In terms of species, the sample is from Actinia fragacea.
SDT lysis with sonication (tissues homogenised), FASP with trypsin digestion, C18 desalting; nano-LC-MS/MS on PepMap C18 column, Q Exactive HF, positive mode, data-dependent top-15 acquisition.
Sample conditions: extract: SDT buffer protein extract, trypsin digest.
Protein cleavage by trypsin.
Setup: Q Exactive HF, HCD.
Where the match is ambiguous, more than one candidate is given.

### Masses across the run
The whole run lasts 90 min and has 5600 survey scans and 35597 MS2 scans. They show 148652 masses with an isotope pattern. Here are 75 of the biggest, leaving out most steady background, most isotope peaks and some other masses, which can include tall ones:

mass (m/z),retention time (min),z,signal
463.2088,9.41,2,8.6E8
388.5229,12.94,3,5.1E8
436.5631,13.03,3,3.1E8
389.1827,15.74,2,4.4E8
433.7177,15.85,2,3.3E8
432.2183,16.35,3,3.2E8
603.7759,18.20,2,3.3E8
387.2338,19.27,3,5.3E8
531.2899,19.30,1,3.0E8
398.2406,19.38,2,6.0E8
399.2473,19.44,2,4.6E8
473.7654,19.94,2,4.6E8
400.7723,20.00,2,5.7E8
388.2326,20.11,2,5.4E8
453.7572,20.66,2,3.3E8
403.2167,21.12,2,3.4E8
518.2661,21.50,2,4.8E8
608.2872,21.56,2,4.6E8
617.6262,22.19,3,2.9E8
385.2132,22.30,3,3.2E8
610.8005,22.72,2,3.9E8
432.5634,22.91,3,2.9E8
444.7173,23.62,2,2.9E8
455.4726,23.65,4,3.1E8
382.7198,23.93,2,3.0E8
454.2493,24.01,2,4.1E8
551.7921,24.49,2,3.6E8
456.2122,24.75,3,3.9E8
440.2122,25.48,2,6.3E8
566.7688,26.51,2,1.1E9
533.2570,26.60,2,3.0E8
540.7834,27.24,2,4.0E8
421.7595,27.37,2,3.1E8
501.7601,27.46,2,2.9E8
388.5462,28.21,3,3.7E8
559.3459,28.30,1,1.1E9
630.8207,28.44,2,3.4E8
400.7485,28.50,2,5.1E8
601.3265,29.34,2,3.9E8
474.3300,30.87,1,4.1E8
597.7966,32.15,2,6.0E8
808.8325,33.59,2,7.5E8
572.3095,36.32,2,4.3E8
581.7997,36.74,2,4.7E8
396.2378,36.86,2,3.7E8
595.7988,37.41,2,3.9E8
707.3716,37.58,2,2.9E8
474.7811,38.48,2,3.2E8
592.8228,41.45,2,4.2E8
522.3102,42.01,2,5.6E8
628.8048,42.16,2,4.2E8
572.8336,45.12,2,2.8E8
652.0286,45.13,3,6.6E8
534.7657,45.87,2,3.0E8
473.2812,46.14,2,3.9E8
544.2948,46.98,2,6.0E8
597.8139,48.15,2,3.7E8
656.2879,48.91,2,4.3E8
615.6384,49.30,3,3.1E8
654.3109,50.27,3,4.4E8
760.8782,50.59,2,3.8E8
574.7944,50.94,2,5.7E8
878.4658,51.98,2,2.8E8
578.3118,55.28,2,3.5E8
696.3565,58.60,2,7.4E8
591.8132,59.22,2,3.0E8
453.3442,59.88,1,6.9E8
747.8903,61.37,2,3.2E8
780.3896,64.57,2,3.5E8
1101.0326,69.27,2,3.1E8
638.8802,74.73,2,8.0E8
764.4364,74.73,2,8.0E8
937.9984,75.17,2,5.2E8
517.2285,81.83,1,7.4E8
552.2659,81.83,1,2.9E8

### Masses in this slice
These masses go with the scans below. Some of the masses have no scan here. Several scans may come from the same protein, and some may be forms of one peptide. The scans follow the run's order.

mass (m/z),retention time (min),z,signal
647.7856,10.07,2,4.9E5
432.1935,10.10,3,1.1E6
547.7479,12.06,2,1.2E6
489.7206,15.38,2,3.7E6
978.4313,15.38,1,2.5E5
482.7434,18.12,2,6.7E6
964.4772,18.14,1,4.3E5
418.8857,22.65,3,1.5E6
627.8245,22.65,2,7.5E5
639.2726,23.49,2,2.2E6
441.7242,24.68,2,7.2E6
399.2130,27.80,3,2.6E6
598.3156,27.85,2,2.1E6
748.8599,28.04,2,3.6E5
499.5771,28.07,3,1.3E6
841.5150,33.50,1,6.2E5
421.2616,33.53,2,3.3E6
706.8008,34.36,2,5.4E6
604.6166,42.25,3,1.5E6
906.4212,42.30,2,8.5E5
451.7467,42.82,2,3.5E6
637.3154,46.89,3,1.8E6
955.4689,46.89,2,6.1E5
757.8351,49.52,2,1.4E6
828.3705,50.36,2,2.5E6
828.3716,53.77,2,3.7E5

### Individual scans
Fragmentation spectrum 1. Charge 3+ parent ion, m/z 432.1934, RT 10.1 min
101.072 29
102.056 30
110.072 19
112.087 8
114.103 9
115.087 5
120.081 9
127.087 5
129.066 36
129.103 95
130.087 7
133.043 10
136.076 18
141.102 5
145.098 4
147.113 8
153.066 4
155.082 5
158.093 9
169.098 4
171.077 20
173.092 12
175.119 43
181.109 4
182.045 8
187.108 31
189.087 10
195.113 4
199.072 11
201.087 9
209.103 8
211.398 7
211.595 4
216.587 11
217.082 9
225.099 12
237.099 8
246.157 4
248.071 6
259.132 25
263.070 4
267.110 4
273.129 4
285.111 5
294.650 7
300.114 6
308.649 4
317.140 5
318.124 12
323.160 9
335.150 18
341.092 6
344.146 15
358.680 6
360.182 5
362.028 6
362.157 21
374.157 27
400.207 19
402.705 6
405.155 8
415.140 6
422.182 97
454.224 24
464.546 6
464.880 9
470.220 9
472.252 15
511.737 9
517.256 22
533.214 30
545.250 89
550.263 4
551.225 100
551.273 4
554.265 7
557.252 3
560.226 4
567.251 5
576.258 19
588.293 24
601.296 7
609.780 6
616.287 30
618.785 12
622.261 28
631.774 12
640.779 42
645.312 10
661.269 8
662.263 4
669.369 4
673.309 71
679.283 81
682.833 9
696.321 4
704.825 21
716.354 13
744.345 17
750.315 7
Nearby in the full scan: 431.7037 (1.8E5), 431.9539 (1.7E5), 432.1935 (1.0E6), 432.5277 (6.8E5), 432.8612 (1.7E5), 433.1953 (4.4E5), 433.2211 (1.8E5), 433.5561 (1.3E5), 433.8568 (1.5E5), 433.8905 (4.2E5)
Peptide: C(cam)RDLAGAESC(cam)R (0.99)
From: Uncharacterized protein LOC116291117 (LOC116291117, A0A6P8HCD2, Actinia tenebrosa)
Assigned peaks:
internal-AG-CO	101.072
imm E	102.056
imm R-NH3	112.087
internal-AG	129.066
a1	133.043
y1-NH3	158.093
internal-AE-CO	173.092
y1	175.119
internal-ES-CO	189.087
internal-ES-H2O	199.072
internal-AE	201.087
y3(2+)	211.595
b3(2+)	216.587
internal-ES	217.082
internal-SC(cam)	248.071
y4-H2O(2+)	267.110
b4(2+)	273.129
b2-NH3	300.114
b5(2+)	308.649
b2	317.140
y2-NH3	318.124
y2	335.150
y3-NH3	405.155
b3-NH3	415.140
y3	422.182
a4	517.256
y4-H2O	533.214
b4	545.250
y4	551.225
a5	588.293
b5	616.287
y5	622.261
a6	645.312
y6-H2O	661.269
y6-NH3	662.263
b6	673.309
y6	679.283
a7	716.354
b7	744.345
y7	750.315

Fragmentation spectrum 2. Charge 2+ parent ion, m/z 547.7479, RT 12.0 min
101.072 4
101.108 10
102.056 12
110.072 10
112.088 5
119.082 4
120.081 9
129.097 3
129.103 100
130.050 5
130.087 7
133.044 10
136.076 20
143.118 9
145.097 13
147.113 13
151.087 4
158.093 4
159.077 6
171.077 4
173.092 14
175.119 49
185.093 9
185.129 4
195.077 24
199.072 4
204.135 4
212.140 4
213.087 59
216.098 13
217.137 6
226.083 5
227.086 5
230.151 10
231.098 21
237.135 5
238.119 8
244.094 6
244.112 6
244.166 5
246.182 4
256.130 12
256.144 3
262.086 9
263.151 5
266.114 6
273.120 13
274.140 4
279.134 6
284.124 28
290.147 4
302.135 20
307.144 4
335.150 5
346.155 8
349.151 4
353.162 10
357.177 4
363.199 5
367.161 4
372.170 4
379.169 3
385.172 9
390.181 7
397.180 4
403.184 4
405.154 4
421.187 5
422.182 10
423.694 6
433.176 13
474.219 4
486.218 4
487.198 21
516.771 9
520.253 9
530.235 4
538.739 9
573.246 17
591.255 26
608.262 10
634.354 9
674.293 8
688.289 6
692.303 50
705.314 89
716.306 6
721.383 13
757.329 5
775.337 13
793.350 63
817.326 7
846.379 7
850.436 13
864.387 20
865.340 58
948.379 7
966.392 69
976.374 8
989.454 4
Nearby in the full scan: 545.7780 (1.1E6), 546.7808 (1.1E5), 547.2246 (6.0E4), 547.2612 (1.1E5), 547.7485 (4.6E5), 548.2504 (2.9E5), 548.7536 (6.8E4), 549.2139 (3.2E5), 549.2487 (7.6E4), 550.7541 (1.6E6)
Peptide: KTC(cam)PWSC(cam)R (0.99)
From: Uncharacterized protein LOC116291117 (LOC116291117, A0A6P8HCD2, Actinia tenebrosa)
Assigned peaks:
a1	101.108
imm R-NH3	112.088
imm C(cam)	133.044
y1-NH3	158.093
y1	175.119
b2-H2O	212.140
b2	230.151
y2	335.150
y5(2+)	353.162
b3-H2O	372.170
b3	390.181
y3-NH3	405.154
y3	422.182
y6(2+)	433.176
prec-H2O(2+)	538.739
y4	608.262
y5-NH3	688.289
y5	705.314
y6	865.340
y7-H2O	948.379
y7	966.392

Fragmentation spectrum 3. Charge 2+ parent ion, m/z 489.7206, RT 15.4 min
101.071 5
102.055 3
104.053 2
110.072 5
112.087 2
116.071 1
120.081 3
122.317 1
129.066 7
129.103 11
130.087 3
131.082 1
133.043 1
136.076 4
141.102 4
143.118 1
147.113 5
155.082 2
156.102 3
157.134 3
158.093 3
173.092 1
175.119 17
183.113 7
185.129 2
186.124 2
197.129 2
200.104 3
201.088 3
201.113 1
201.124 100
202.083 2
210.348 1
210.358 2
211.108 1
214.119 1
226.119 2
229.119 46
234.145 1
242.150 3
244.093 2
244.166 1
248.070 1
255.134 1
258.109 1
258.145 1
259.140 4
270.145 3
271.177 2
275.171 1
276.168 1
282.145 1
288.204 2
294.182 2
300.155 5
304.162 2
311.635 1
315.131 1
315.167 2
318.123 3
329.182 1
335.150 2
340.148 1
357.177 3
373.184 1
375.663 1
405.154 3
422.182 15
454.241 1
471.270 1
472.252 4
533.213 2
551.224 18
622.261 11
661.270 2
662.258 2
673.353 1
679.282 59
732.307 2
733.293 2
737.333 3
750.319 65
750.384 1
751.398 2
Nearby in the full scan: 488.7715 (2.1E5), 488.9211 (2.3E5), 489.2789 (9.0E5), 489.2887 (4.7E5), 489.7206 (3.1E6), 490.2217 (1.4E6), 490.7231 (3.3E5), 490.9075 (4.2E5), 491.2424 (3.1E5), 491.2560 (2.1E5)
Relative to scan 1, the neutral mass is about 316.13 Da lighter. Shared peaks include that scan's y1, y2, y3, y4, y5, y6 and y7. Shifted by that mass: that scan's b4 to 229.119 (b2 here), b5 to 300.155 (b3 here), b6 to 357.177 (b4 here).
Peptide: DLAGAESC(cam)R (0.99)
From: Uncharacterized protein LOC116291117 (LOC116291117, A0A6P8HCD2, Actinia tenebrosa)
Assigned peaks:
internal-AG-CO	101.071
imm E	102.055
imm R-NH3	112.087
internal-AG	129.066
imm C(cam)	133.043
internal-LA-CO	157.134
y1-NH3	158.093
internal-AE-CO	173.092
y1	175.119
internal-LA	185.129
internal-AGA	200.104
internal-AE	201.088
a2	201.124
b2-H2O	211.108
b2	229.119
internal-LAG	242.150
internal-SC(cam)	248.070
internal-GAE	258.109
b3-H2O	282.145
b3	300.155
y5(2+)	311.635
y2-NH3	318.123
a4	329.182
y2	335.150
y6(2+)	340.148
b4	357.177
y7(2+)	375.663
y3-NH3	405.154
y3	422.182
y4-H2O	533.213
y4	551.224
y5	622.261
y6-H2O	661.270
y6-NH3	662.258
y6	679.282
y7-H2O	732.307
y7-NH3	733.293
y7	750.319

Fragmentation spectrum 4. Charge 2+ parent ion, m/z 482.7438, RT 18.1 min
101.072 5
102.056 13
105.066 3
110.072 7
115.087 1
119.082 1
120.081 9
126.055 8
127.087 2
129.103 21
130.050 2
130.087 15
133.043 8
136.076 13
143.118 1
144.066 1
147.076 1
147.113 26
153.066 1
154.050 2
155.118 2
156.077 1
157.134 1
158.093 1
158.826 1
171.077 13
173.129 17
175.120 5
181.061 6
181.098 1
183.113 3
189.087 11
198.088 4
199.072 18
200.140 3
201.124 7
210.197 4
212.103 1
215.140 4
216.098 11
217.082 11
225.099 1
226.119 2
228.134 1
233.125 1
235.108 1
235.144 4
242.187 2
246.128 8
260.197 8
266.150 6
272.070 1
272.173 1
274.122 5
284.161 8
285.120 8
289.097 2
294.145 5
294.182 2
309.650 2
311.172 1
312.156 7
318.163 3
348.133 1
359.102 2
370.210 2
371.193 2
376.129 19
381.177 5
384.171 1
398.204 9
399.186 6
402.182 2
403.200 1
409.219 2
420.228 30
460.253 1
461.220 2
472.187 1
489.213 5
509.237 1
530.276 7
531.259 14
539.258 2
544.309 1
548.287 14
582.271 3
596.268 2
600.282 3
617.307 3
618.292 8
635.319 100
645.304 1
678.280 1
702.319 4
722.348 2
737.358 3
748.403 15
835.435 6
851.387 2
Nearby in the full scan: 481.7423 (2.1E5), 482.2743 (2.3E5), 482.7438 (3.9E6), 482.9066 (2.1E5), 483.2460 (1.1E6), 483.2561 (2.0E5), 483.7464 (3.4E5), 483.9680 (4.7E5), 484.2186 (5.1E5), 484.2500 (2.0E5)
Peptide: ESISQC(cam)IK (0.99)
From: ATP synthase subunit b (LOC116289909, A0A6P8HAR8, Actinia tenebrosa)
Assigned peaks:
imm Q	101.072
a1	102.056
y1-H2O	129.103
y1-NH3	130.087
imm C(cam)	133.043
y1	147.113
internal-SI-CO	173.129
internal-SI-H2O	183.113
a2	189.087
internal-SQ-H2O	198.088
b2-H2O	199.072
internal-SI	201.124
internal-SQ	216.098
b2	217.082
y2-H2O	242.187
internal-C(cam)I-CO	246.128
y2	260.197
internal-C(cam)I	274.122
internal-QC(cam)	289.097
y5-NH3(2+)	309.650
b3-H2O	312.156
y5(2+)	318.163
internal-SQC(cam)	376.129
b4-H2O	399.186
internal-QC(cam)I	402.182
y3-NH3	403.200
y7-H2O(2+)	409.219
y3	420.228
internal-ISQC(cam)	489.213
y4-H2O	530.276
y4-NH3	531.259
y4	548.287
y5-H2O	617.307
y5-NH3	618.292
y5	635.319
y6	748.403
y7	835.435

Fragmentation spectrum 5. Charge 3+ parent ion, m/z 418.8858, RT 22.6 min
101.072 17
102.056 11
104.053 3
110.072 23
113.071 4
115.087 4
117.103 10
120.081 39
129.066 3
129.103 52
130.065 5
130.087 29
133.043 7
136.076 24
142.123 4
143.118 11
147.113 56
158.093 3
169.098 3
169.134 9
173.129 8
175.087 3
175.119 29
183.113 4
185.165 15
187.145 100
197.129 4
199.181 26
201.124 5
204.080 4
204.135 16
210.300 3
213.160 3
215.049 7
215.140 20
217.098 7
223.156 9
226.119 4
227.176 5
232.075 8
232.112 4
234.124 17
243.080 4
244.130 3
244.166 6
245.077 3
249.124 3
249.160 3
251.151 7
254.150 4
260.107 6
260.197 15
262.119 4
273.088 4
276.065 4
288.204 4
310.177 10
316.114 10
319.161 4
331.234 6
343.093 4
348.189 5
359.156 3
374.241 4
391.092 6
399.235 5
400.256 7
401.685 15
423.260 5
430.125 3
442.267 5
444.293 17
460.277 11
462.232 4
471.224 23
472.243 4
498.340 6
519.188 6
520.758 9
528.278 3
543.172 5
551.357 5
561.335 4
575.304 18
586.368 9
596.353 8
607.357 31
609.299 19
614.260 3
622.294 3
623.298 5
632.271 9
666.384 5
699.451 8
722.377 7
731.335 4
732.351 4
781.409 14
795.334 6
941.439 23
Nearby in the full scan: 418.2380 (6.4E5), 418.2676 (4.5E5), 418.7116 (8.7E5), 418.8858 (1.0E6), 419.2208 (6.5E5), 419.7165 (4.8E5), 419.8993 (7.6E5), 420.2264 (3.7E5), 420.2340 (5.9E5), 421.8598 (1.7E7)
Peptide: TLVC(cam)DDKIYK (0.99)
From: Uncharacterized protein LOC116296666 (LOC116296666, A0A6P8I6D5, Actinia tenebrosa)
Assigned peaks:
y1-H2O	129.103
y1-NH3	130.087
imm C(cam)	133.043
imm Y	136.076
y1	147.113
a2	187.145
b2-H2O	197.129
b2	215.140
y2	310.177
internal-DDK	359.156
internal-C(cam)DD	391.092
y3	423.260
y7(2+)	471.224
internal-DDKI	472.243
internal-C(cam)DDK	519.188
y8(2+)	520.758
y4	551.357
y5	666.384
y6	781.409
y7	941.439

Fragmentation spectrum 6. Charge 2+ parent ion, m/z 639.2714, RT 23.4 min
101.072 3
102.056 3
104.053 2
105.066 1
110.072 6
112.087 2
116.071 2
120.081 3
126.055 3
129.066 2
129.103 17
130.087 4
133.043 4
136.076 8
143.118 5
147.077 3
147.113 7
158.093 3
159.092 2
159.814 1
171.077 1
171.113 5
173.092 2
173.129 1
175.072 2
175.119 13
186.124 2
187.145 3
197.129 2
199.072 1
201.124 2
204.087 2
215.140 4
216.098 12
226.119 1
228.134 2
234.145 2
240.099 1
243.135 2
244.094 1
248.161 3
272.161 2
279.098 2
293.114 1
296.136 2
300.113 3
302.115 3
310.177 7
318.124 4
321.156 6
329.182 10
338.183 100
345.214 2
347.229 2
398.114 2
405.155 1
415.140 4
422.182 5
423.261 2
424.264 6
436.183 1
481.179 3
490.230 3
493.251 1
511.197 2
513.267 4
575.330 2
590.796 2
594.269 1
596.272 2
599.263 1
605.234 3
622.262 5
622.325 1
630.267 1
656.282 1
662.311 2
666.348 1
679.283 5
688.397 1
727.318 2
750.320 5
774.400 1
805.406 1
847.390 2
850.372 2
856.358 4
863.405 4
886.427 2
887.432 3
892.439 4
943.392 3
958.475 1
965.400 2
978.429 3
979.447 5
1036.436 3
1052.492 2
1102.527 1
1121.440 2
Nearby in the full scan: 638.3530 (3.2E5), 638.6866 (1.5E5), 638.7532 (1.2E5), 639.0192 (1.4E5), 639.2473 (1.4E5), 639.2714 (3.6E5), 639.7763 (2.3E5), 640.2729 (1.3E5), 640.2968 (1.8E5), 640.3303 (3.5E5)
Relative to scan 1, this peptide measures about 17.03 Da lighter. The peaks in common include that scan's y1, y3, y5, y6 and y7. Moved by the same mass: that scan's b2 to 300.113, b5 to 599.263, b6 to 656.282, b7 to 727.318.
Peptide: C(pyrocam)RDLAGAESC(cam)R (0.75)
From: Uncharacterized protein LOC116291117 (LOC116291117, A0A6P8HCD2, Actinia tenebrosa), if the peptide is right
Assigned peaks:
imm E	102.056
imm R-NH3	112.087
imm C(cam)	133.043
y1-NH3	158.093
y1	175.119
b2	300.113
y2-NH3	318.124
b3-NH3	398.114
y3-NH3	405.155
b3	415.140
y3	422.182
b4-NH3	511.197
b5	599.263
y5-NH3	605.234
y5	622.262
prec-H2O(2+)	630.267
b6	656.282
y6	679.283
b7	727.318
y7	750.320
b8	856.358
y8	863.405
b9	943.392
y9	978.429

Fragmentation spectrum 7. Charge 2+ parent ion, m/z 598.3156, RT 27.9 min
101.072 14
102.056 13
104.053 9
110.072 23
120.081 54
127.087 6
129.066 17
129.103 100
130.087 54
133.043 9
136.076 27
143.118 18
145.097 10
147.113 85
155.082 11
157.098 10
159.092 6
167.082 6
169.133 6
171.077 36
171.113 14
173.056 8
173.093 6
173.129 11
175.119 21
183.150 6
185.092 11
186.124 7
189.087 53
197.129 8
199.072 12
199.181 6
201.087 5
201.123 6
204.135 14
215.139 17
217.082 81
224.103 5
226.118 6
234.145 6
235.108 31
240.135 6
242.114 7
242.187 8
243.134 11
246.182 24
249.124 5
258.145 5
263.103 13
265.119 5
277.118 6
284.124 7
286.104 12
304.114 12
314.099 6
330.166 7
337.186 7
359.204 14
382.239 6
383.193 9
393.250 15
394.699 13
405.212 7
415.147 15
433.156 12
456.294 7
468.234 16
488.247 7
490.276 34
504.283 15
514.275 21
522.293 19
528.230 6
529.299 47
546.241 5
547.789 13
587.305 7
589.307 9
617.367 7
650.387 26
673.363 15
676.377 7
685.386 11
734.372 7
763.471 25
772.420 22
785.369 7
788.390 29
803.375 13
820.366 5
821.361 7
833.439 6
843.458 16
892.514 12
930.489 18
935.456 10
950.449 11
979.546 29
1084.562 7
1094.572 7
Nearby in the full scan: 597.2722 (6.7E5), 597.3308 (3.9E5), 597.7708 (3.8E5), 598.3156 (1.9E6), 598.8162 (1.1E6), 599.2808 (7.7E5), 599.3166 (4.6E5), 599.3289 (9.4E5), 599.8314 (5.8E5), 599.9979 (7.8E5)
Peptide: TDSELKEFVK (0.99)
From: Uncharacterized protein LOC116296666 (LOC116296666, A0A6P8I6D5, Actinia tenebrosa)
Assigned peaks:
imm E	102.056
imm F	120.081
y1-H2O	129.103
y1-NH3	130.087
y1	147.113
a2	189.087
b2-H2O	199.072
internal-EL-CO	215.139
b2	217.082
internal-KE-H2O	240.135
internal-LK	242.187
internal-EL	243.134
y2	246.182
internal-EF-CO	249.124
internal-KE	258.145
internal-EF	277.118
b3-H2O	286.104
b3	304.114
internal-SEL	330.166
y6(2+)	382.239
y3	393.250
internal-KEF	405.212
b4-H2O	415.147
b4	433.156
y8(2+)	490.276
y4-H2O	504.283
y4	522.293
b5-H2O	528.230
b5	546.241
y9(2+)	547.789
prec-H2O(2+)	589.307
y5	650.387
y6	763.471
b7-H2O	785.369
b7	803.375
y7	892.514
b8	950.449
y8	979.546
y9	1094.572

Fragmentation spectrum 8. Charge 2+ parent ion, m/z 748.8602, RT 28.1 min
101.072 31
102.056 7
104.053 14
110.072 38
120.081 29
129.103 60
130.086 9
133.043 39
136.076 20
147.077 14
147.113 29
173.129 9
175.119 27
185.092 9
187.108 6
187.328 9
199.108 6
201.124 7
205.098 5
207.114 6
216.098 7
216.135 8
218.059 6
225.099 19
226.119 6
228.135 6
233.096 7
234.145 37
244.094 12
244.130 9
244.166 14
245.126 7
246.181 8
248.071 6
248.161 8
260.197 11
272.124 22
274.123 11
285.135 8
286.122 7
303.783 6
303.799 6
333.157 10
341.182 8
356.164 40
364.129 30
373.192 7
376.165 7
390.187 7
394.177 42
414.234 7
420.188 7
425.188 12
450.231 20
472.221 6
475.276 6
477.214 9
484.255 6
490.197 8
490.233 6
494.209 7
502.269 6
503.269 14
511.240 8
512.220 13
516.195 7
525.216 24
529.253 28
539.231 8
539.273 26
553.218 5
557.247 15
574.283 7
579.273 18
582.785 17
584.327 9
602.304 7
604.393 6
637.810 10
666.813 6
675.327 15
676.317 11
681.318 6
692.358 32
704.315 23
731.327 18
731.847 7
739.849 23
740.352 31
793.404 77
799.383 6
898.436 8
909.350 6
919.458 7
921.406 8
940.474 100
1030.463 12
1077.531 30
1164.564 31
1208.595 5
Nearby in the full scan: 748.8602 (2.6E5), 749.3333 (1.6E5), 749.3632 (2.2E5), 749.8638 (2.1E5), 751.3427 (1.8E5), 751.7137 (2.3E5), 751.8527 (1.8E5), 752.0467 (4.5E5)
Peptide: FGQSHFTLETSSR (0.99)
From: Coactosin-like protein (LOC116291949, A0A6P8HQV9, Actinia tenebrosa)
Assigned peaks:
imm Q	101.072
imm E	102.056
imm H	110.072
imm F	120.081
y1	175.119
b2	205.098
internal-QS	216.098
internal-SH	225.099
y2-NH3	245.126
internal-HF	285.135
b3	333.157
b7-H2O(2+)	394.177
b4	420.188
y4	450.231
a5	529.253
b5-H2O	539.231
y9(2+)	539.273
b5	557.247
y5	579.273
y10(2+)	582.785
y11-H2O(2+)	637.810
y12-NH3(2+)	666.813
y12(2+)	675.327
a6	676.317
y6	692.358
b6	704.315
prec-H2O(2+)	739.849
prec-NH3(2+)	740.352
y7	793.404
y8	940.474
b9-NH3	1030.463
y9	1077.531
y10	1164.564

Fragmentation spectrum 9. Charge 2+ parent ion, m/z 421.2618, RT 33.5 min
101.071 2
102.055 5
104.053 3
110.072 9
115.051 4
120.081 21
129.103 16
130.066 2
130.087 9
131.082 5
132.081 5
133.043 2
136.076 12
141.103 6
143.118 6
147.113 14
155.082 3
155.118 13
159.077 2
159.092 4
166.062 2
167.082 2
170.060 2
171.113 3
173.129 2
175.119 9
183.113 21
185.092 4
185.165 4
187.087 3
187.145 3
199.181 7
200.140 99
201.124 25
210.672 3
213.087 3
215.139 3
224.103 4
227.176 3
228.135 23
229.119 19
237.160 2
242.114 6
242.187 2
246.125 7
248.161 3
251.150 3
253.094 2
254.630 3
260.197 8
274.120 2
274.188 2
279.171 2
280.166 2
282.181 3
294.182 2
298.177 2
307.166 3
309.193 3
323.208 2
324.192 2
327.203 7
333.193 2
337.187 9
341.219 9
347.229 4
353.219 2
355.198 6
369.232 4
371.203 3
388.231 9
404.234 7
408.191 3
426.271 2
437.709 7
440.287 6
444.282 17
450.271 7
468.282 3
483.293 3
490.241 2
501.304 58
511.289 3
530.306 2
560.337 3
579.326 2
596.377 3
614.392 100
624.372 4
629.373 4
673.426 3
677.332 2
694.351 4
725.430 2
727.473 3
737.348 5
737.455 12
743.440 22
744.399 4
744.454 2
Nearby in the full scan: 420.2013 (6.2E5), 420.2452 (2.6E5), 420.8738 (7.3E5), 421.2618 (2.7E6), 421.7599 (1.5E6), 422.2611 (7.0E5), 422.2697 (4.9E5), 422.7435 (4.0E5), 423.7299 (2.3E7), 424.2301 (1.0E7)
Peptide: NLLGPSLK (0.99)
From: Hemicentin-1-like (LOC116308725, A0A6P8J4T8, Actinia tenebrosa)
Assigned peaks:
y1-H2O	129.103
y1-NH3	130.087
internal-LG-CO	143.118
y1	147.113
internal-GP	155.082
internal-PS-H2O	167.082
internal-LG	171.113
internal-SL-CO	173.129
internal-SL-H2O	183.113
internal-PS	185.092
internal-LL-CO	199.181
a2	200.140
internal-SL	201.124
internal-GPS-H2O	224.103
internal-LL	227.176
b2	228.135
internal-GPS	242.114
y2-H2O	242.187
y2	260.197
internal-PSL-H2O	280.166
internal-PSL	298.177
b3-H2O	323.208
b3-NH3	324.192
b3	341.219
y3	347.229
internal-LGPS	355.198
y4-H2O	426.271
y4	444.282
y5-H2O	483.293
y5	501.304
y6-H2O	596.377
y6	614.392
y7	727.473

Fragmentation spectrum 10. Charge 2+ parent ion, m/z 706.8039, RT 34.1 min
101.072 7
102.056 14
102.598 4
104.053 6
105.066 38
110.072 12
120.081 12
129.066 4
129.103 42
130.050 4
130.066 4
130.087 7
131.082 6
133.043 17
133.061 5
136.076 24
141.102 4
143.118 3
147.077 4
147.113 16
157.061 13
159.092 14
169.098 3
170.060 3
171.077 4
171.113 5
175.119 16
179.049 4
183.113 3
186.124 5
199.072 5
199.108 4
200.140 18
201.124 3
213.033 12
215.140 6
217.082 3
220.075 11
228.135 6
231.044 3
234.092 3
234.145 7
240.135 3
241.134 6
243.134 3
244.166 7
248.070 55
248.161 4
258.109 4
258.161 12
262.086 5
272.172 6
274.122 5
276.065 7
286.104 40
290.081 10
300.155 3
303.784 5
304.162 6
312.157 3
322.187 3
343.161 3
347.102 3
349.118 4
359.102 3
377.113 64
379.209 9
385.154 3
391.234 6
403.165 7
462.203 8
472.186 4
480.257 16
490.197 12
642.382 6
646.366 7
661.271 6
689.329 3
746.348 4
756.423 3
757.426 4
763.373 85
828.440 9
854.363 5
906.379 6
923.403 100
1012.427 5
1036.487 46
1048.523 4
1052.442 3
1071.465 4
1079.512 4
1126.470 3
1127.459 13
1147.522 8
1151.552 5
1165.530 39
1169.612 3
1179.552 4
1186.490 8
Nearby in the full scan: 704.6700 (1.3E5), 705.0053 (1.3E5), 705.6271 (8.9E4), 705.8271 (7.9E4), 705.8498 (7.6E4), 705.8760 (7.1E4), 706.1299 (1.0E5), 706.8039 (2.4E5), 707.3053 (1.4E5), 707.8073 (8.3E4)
Peptide: SC(cam)ELC(cam)GPETGFR (0.99)
From: Uncharacterized protein LOC116291117 (LOC116291117, A0A6P8HCD2, Actinia tenebrosa)
Assigned peaks:
imm E	102.056
imm F	120.081
imm C(cam)	133.043
y1	175.119
internal-EL-CO	215.140
a2	220.075
internal-EL	243.134
b2	248.070
internal-C(cam)E-CO	262.086
internal-LC(cam)	274.122
internal-C(cam)E	290.081
y2	322.187
a3	349.118
b3-H2O	359.102
b3	377.113
y3	379.209
internal-C(cam)EL-H2O	385.154
internal-C(cam)EL	403.165
y8(2+)	462.203
b4-H2O	472.186
y4	480.257
b4	490.197
y6-NH3	689.329
y7-NH3	746.348
y7	763.373
y8-NH3	906.379
y8	923.403
y9	1036.487
y10-H2O	1147.522
y10	1165.530

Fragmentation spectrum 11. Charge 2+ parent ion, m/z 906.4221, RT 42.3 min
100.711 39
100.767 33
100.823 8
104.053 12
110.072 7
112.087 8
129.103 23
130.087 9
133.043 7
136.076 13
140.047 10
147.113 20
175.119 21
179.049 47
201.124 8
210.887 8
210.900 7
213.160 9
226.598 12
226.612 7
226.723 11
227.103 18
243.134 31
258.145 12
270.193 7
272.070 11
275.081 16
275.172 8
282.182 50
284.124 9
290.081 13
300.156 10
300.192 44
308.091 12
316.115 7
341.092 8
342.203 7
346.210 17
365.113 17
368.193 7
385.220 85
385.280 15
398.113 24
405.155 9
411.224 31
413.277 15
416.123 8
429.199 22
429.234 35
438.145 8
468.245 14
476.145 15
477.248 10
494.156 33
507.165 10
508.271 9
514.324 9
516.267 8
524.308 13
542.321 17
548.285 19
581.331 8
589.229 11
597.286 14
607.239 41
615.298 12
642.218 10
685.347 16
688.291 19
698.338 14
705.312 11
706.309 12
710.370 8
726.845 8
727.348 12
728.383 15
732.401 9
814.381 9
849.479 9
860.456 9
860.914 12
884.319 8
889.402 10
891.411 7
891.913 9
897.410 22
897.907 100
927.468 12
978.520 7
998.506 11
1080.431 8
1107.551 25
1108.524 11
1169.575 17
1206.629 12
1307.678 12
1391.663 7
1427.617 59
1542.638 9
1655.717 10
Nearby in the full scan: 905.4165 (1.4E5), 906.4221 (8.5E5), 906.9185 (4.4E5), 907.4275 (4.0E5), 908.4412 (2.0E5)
Peptide: RLDYAIQSC(cam)PWSC(cam)R (0.99)
From: Uncharacterized protein LOC116291117 (LOC116291117, A0A6P8HCD2, Actinia tenebrosa)
Assigned peaks:
imm R-NH3	112.087
imm C(cam)	133.043
imm Y	136.076
y1	175.119
b2	270.193
b3-NH3	368.193
b3	385.220
y3-NH3	405.155
b4	548.285
y5-NH3	688.291
y5	705.312
b6	732.401
b7	860.456
prec-H2O(2+)	897.410
prec-NH3(2+)	897.907
y8	1080.431
y11	1427.617
y12	1542.638
y13	1655.717

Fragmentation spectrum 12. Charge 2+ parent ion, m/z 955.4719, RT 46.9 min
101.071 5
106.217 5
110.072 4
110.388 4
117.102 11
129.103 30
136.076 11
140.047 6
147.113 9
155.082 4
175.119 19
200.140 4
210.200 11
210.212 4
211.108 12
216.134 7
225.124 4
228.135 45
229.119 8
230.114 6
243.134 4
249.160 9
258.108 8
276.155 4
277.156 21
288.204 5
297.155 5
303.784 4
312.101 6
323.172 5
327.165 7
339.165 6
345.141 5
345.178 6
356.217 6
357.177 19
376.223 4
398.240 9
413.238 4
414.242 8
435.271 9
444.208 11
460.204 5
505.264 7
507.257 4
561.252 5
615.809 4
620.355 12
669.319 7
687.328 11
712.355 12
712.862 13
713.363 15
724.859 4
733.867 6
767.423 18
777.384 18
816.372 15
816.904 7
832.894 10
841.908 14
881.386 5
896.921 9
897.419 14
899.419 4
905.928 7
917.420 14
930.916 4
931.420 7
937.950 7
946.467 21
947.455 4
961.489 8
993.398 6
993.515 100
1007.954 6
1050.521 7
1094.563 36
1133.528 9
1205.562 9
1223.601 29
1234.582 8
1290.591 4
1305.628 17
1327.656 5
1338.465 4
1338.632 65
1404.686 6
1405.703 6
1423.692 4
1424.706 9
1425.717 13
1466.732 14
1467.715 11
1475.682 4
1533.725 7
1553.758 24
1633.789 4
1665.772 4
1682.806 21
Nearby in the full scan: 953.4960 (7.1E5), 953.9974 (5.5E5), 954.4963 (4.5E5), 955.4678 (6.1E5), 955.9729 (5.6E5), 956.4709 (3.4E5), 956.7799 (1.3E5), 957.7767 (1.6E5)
Peptide: VQESKDETPEFGQFLR (0.99)
From: ATP synthase subunit b (LOC116289909, A0A6P8HAR8, Actinia tenebrosa)
Assigned peaks:
imm Q	101.071
y1	175.119
a2	200.140
b2-NH3	211.108
internal-SK	216.134
b2	228.135
internal-QE-CO	230.114
internal-QE	258.108
y2	288.204
internal-ESK-H2O	327.165
b3-H2O	339.165
internal-QES	345.141
internal-ESK	345.178
b3	357.177
y3	435.271
b4	444.208
internal-ESKD	460.204
y5	620.355
b6-H2O	669.319
b6	687.328
y12-H2O(2+)	724.859
y12(2+)	733.867
y6	767.423
y13(2+)	777.384
b7	816.372
y14-H2O(2+)	832.894
y14(2+)	841.908
y15-H2O(2+)	896.921
y15-NH3(2+)	897.419
b8-H2O	899.419
y15(2+)	905.928
b8	917.420
prec-H2O(2+)	946.467
y8	993.515
y9	1094.563
y10	1223.601
b11	1290.591
y11	1338.632
y12	1466.732
b13	1475.682
y13	1553.758
y14-NH3	1665.772
y14	1682.806

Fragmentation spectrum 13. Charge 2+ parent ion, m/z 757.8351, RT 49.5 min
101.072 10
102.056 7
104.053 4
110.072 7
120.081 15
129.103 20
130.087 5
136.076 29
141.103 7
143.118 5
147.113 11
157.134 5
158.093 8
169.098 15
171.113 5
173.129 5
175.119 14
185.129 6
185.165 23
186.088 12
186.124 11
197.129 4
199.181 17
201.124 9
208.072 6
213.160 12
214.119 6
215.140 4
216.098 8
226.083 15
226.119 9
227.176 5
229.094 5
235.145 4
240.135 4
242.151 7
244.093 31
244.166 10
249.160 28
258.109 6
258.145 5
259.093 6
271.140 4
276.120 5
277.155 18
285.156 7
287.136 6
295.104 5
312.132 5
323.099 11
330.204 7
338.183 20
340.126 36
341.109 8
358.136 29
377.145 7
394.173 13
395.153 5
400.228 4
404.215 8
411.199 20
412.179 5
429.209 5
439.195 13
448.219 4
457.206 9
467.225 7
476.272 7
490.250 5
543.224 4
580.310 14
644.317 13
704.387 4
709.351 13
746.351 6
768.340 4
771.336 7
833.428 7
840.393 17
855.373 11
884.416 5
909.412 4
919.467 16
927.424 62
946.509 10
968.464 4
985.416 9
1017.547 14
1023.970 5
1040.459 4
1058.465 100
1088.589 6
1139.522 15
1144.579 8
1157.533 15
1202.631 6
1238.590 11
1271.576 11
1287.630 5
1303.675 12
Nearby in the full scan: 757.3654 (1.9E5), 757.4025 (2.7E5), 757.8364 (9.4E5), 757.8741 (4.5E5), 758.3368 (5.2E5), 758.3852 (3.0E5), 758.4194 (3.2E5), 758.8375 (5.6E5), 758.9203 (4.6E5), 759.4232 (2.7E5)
Peptide: ENNVMSMELEYR (0.99)
From: ATP synthase subunit b (LOC116289909, A0A6P8HAR8, Actinia tenebrosa)
Assigned peaks:
a1	102.056
imm M	104.053
imm Y	136.076
y1-NH3	158.093
y1	175.119
internal-NV-CO	186.124
internal-NV	214.119
a2	216.098
b2-H2O	226.083
internal-NN	229.094
b2	244.093
y2	338.183
b3-H2O	340.126
b3-NH3	341.109
b3	358.136
a4	429.209
b4-H2O	439.195
b4	457.206
y3	467.225
y4	580.310
y5	709.351
y6	840.393
y7-H2O	909.412
y7	927.424
y8-H2O	1040.459
y8	1058.465
y9-H2O	1139.522
y9	1157.533
y10	1271.576

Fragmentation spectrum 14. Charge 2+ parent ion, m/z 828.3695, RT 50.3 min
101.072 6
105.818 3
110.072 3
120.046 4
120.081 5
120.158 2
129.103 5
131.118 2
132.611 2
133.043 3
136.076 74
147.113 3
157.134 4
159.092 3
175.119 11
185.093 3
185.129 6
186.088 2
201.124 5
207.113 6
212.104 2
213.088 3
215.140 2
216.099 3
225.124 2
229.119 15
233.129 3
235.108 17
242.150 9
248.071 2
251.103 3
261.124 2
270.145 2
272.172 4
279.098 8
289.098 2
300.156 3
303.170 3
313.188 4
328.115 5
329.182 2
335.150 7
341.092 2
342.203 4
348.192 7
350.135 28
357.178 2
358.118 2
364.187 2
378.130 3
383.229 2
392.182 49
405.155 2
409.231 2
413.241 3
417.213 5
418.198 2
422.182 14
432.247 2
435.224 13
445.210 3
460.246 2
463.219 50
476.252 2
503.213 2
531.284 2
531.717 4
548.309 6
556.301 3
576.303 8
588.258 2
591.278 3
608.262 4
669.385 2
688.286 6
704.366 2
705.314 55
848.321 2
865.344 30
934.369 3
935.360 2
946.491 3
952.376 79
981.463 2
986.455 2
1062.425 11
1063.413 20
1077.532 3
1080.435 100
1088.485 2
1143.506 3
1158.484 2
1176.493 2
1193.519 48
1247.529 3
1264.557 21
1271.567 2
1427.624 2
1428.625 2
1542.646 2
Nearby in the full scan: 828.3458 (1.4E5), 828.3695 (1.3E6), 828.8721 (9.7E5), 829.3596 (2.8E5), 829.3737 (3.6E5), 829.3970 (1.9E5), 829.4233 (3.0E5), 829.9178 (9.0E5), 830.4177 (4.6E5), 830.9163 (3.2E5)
Against scan 11, this peptide measures about 156.11 Da lighter. The peaks in common include that scan's y1, y5, y8, y11 and y12. Shifted by that mass: that scan's b3 to 229.119 (b2 here), b4 to 392.182 (b3 here), b6 to 576.303 (b5 here), b7 to 704.366 (b6 here).
Peptide: LDYAIQSC(cam)PWSC(cam)R (0.99)
From: Uncharacterized protein LOC116291117 (LOC116291117, A0A6P8HCD2, Actinia tenebrosa)
Assigned peaks:
imm Q	101.072
imm C(cam)	133.043
imm Y	136.076
internal-AI-CO	157.134
imm W	159.092
y1	175.119
internal-AI	185.129
a2	201.124
internal-YA-CO	207.113
internal-QS	216.099
b2	229.119
internal-YA	235.108
internal-IQ	242.150
internal-SC(cam)	248.071
internal-DY-CO	251.103
internal-DY	279.098
internal-AIQ	313.188
internal-IQS	329.182
y2	335.150
internal-YAI	348.192
internal-DYA	350.135
a3	364.187
b3	392.182
y3-NH3	405.155
y3	422.182
a4	435.224
b4-H2O	445.210
b4	463.219
internal-YAIQ	476.252
y8-H2O(2+)	531.717
a5	548.309
b5	576.303
y9-H2O(2+)	588.258
y4	608.262
y5-NH3	688.286
b6	704.366
y5	705.314
y6-NH3	848.321
y6	865.344
y7-H2O	934.369
y7	952.376
y8-H2O	1062.425
y8-NH3	1063.413
y8	1080.435
y9-NH3	1176.493
y9	1193.519
y10-NH3	1247.529
y10	1264.557
y11	1427.624
y11 isotope	1428.625
y12	1542.646

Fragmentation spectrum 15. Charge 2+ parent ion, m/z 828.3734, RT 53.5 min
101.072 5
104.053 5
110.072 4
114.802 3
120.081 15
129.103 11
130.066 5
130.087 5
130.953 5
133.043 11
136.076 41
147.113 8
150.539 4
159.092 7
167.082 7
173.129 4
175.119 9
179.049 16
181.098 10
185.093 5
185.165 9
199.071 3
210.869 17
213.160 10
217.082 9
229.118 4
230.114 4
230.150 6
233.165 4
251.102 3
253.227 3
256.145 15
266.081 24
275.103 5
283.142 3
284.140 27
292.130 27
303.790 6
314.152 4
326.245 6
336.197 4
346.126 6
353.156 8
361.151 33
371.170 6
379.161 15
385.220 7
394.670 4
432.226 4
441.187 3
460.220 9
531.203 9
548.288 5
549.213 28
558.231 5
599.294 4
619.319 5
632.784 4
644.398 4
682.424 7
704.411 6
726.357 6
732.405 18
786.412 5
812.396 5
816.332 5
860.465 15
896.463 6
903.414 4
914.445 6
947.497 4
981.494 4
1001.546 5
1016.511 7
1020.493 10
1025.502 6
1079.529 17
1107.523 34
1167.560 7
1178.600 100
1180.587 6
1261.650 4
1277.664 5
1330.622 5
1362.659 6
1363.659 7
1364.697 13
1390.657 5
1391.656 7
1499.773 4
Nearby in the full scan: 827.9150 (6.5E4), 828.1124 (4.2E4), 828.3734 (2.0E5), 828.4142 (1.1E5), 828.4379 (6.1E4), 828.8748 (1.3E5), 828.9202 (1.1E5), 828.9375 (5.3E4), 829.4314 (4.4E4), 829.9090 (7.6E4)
Against scan 11, this peptide measures about 156.10 Da lighter. The peaks in common include that scan's b3, b4, b6 and b7. Shifted by that mass: scan 11's y5 to 549.213 (y4 here).
Peptide: RLDYAIQSC(cam)PWSC(cam) (0.99)
From: Uncharacterized protein LOC116291117 (LOC116291117, A0A6P8HCD2, Actinia tenebrosa)
Assigned peaks:
imm Q	101.072
imm C(cam)	133.043
imm Y	136.076
imm W	159.092
y1	179.049
y2	266.081
internal-PWS	371.170
b3	385.220
y4-H2O	531.203
b4	548.288
y4	549.213
b5	619.319
a6	704.411
b6	732.405
b7	860.465
b8	947.497
a9	1079.529
b9	1107.523
a11	1362.659
a11 isotope	1363.659
b11	1390.657
b11 isotope	1391.656

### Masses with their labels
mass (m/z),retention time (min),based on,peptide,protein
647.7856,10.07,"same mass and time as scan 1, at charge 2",C(cam)RDLAGAESC(cam)R,Uncharacterized protein LOC116291117 (A0A6P8HCD2)
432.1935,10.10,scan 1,C(cam)RDLAGAESC(cam)R,Uncharacterized protein LOC116291117 (A0A6P8HCD2)
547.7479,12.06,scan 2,KTC(cam)PWSC(cam)R,Uncharacterized protein LOC116291117 (A0A6P8HCD2)
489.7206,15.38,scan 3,DLAGAESC(cam)R,Uncharacterized protein LOC116291117 (A0A6P8HCD2)
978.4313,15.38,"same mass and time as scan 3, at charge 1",DLAGAESC(cam)R,Uncharacterized protein LOC116291117 (A0A6P8HCD2)
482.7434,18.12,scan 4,ESISQC(cam)IK,ATP synthase subunit b (A0A6P8HAR8)
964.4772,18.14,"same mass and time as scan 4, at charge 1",ESISQC(cam)IK,ATP synthase subunit b (A0A6P8HAR8)
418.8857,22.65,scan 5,TLVC(cam)DDKIYK,Uncharacterized protein LOC116296666 (A0A6P8I6D5)
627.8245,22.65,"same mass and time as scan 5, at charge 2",TLVC(cam)DDKIYK,Uncharacterized protein LOC116296666 (A0A6P8I6D5)
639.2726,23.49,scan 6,C(pyrocam)RDLAGAESC(cam)R (uncertain),"Uncharacterized protein LOC116291117 (A0A6P8HCD2), if the peptide is right"
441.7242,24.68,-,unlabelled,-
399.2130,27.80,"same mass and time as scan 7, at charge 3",TDSELKEFVK,Uncharacterized protein LOC116296666 (A0A6P8I6D5)
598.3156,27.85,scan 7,TDSELKEFVK,Uncharacterized protein LOC116296666 (A0A6P8I6D5)
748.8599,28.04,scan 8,FGQSHFTLETSSR,Coactosin-like protein (A0A6P8HQV9)
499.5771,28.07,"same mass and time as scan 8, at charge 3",FGQSHFTLETSSR,Coactosin-like protein (A0A6P8HQV9)
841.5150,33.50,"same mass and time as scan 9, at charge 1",NLLGPSLK,Hemicentin-1-like (A0A6P8J4T8)
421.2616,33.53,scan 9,NLLGPSLK,Hemicentin-1-like (A0A6P8J4T8)
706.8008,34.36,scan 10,SC(cam)ELC(cam)GPETGFR,Uncharacterized protein LOC116291117 (A0A6P8HCD2)
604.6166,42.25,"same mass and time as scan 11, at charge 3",RLDYAIQSC(cam)PWSC(cam)R,Uncharacterized protein LOC116291117 (A0A6P8HCD2)
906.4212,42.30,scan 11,RLDYAIQSC(cam)PWSC(cam)R,Uncharacterized protein LOC116291117 (A0A6P8HCD2)
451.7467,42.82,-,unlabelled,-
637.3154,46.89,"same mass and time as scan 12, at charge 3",VQESKDETPEFGQFLR,ATP synthase subunit b (A0A6P8HAR8)
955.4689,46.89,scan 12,VQESKDETPEFGQFLR,ATP synthase subunit b (A0A6P8HAR8)
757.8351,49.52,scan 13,ENNVMSMELEYR,ATP synthase subunit b (A0A6P8HAR8)
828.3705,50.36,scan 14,LDYAIQSC(cam)PWSC(cam)R,Uncharacterized protein LOC116291117 (A0A6P8HCD2)
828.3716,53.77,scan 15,RLDYAIQSC(cam)PWSC(cam),Uncharacterized protein LOC116291117 (A0A6P8HCD2)

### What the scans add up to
- Scans 1, 2, 3, 10, 11, 14 and 15: 7 peptides of Uncharacterized protein LOC116291117 (LOC116291117, A0A6P8HCD2, Actinia tenebrosa). These scans cover residues 252-265, 540-547, 560-570 and 592-603 of its 1418 residues. Scan 6 may belong here too.
- Scans 4, 12 and 13: 3 peptides of ATP synthase subunit b (LOC116289909, A0A6P8HAR8, Actinia tenebrosa). These scans cover residues 37-52, 163-174 and 225-232 of its 241 residues.
- Scans 5 and 7: 2 peptides of Uncharacterized protein LOC116296666 (LOC116296666, A0A6P8I6D5, Actinia tenebrosa). These scans cover residues 171-180 and 189-198 of its 208 residues.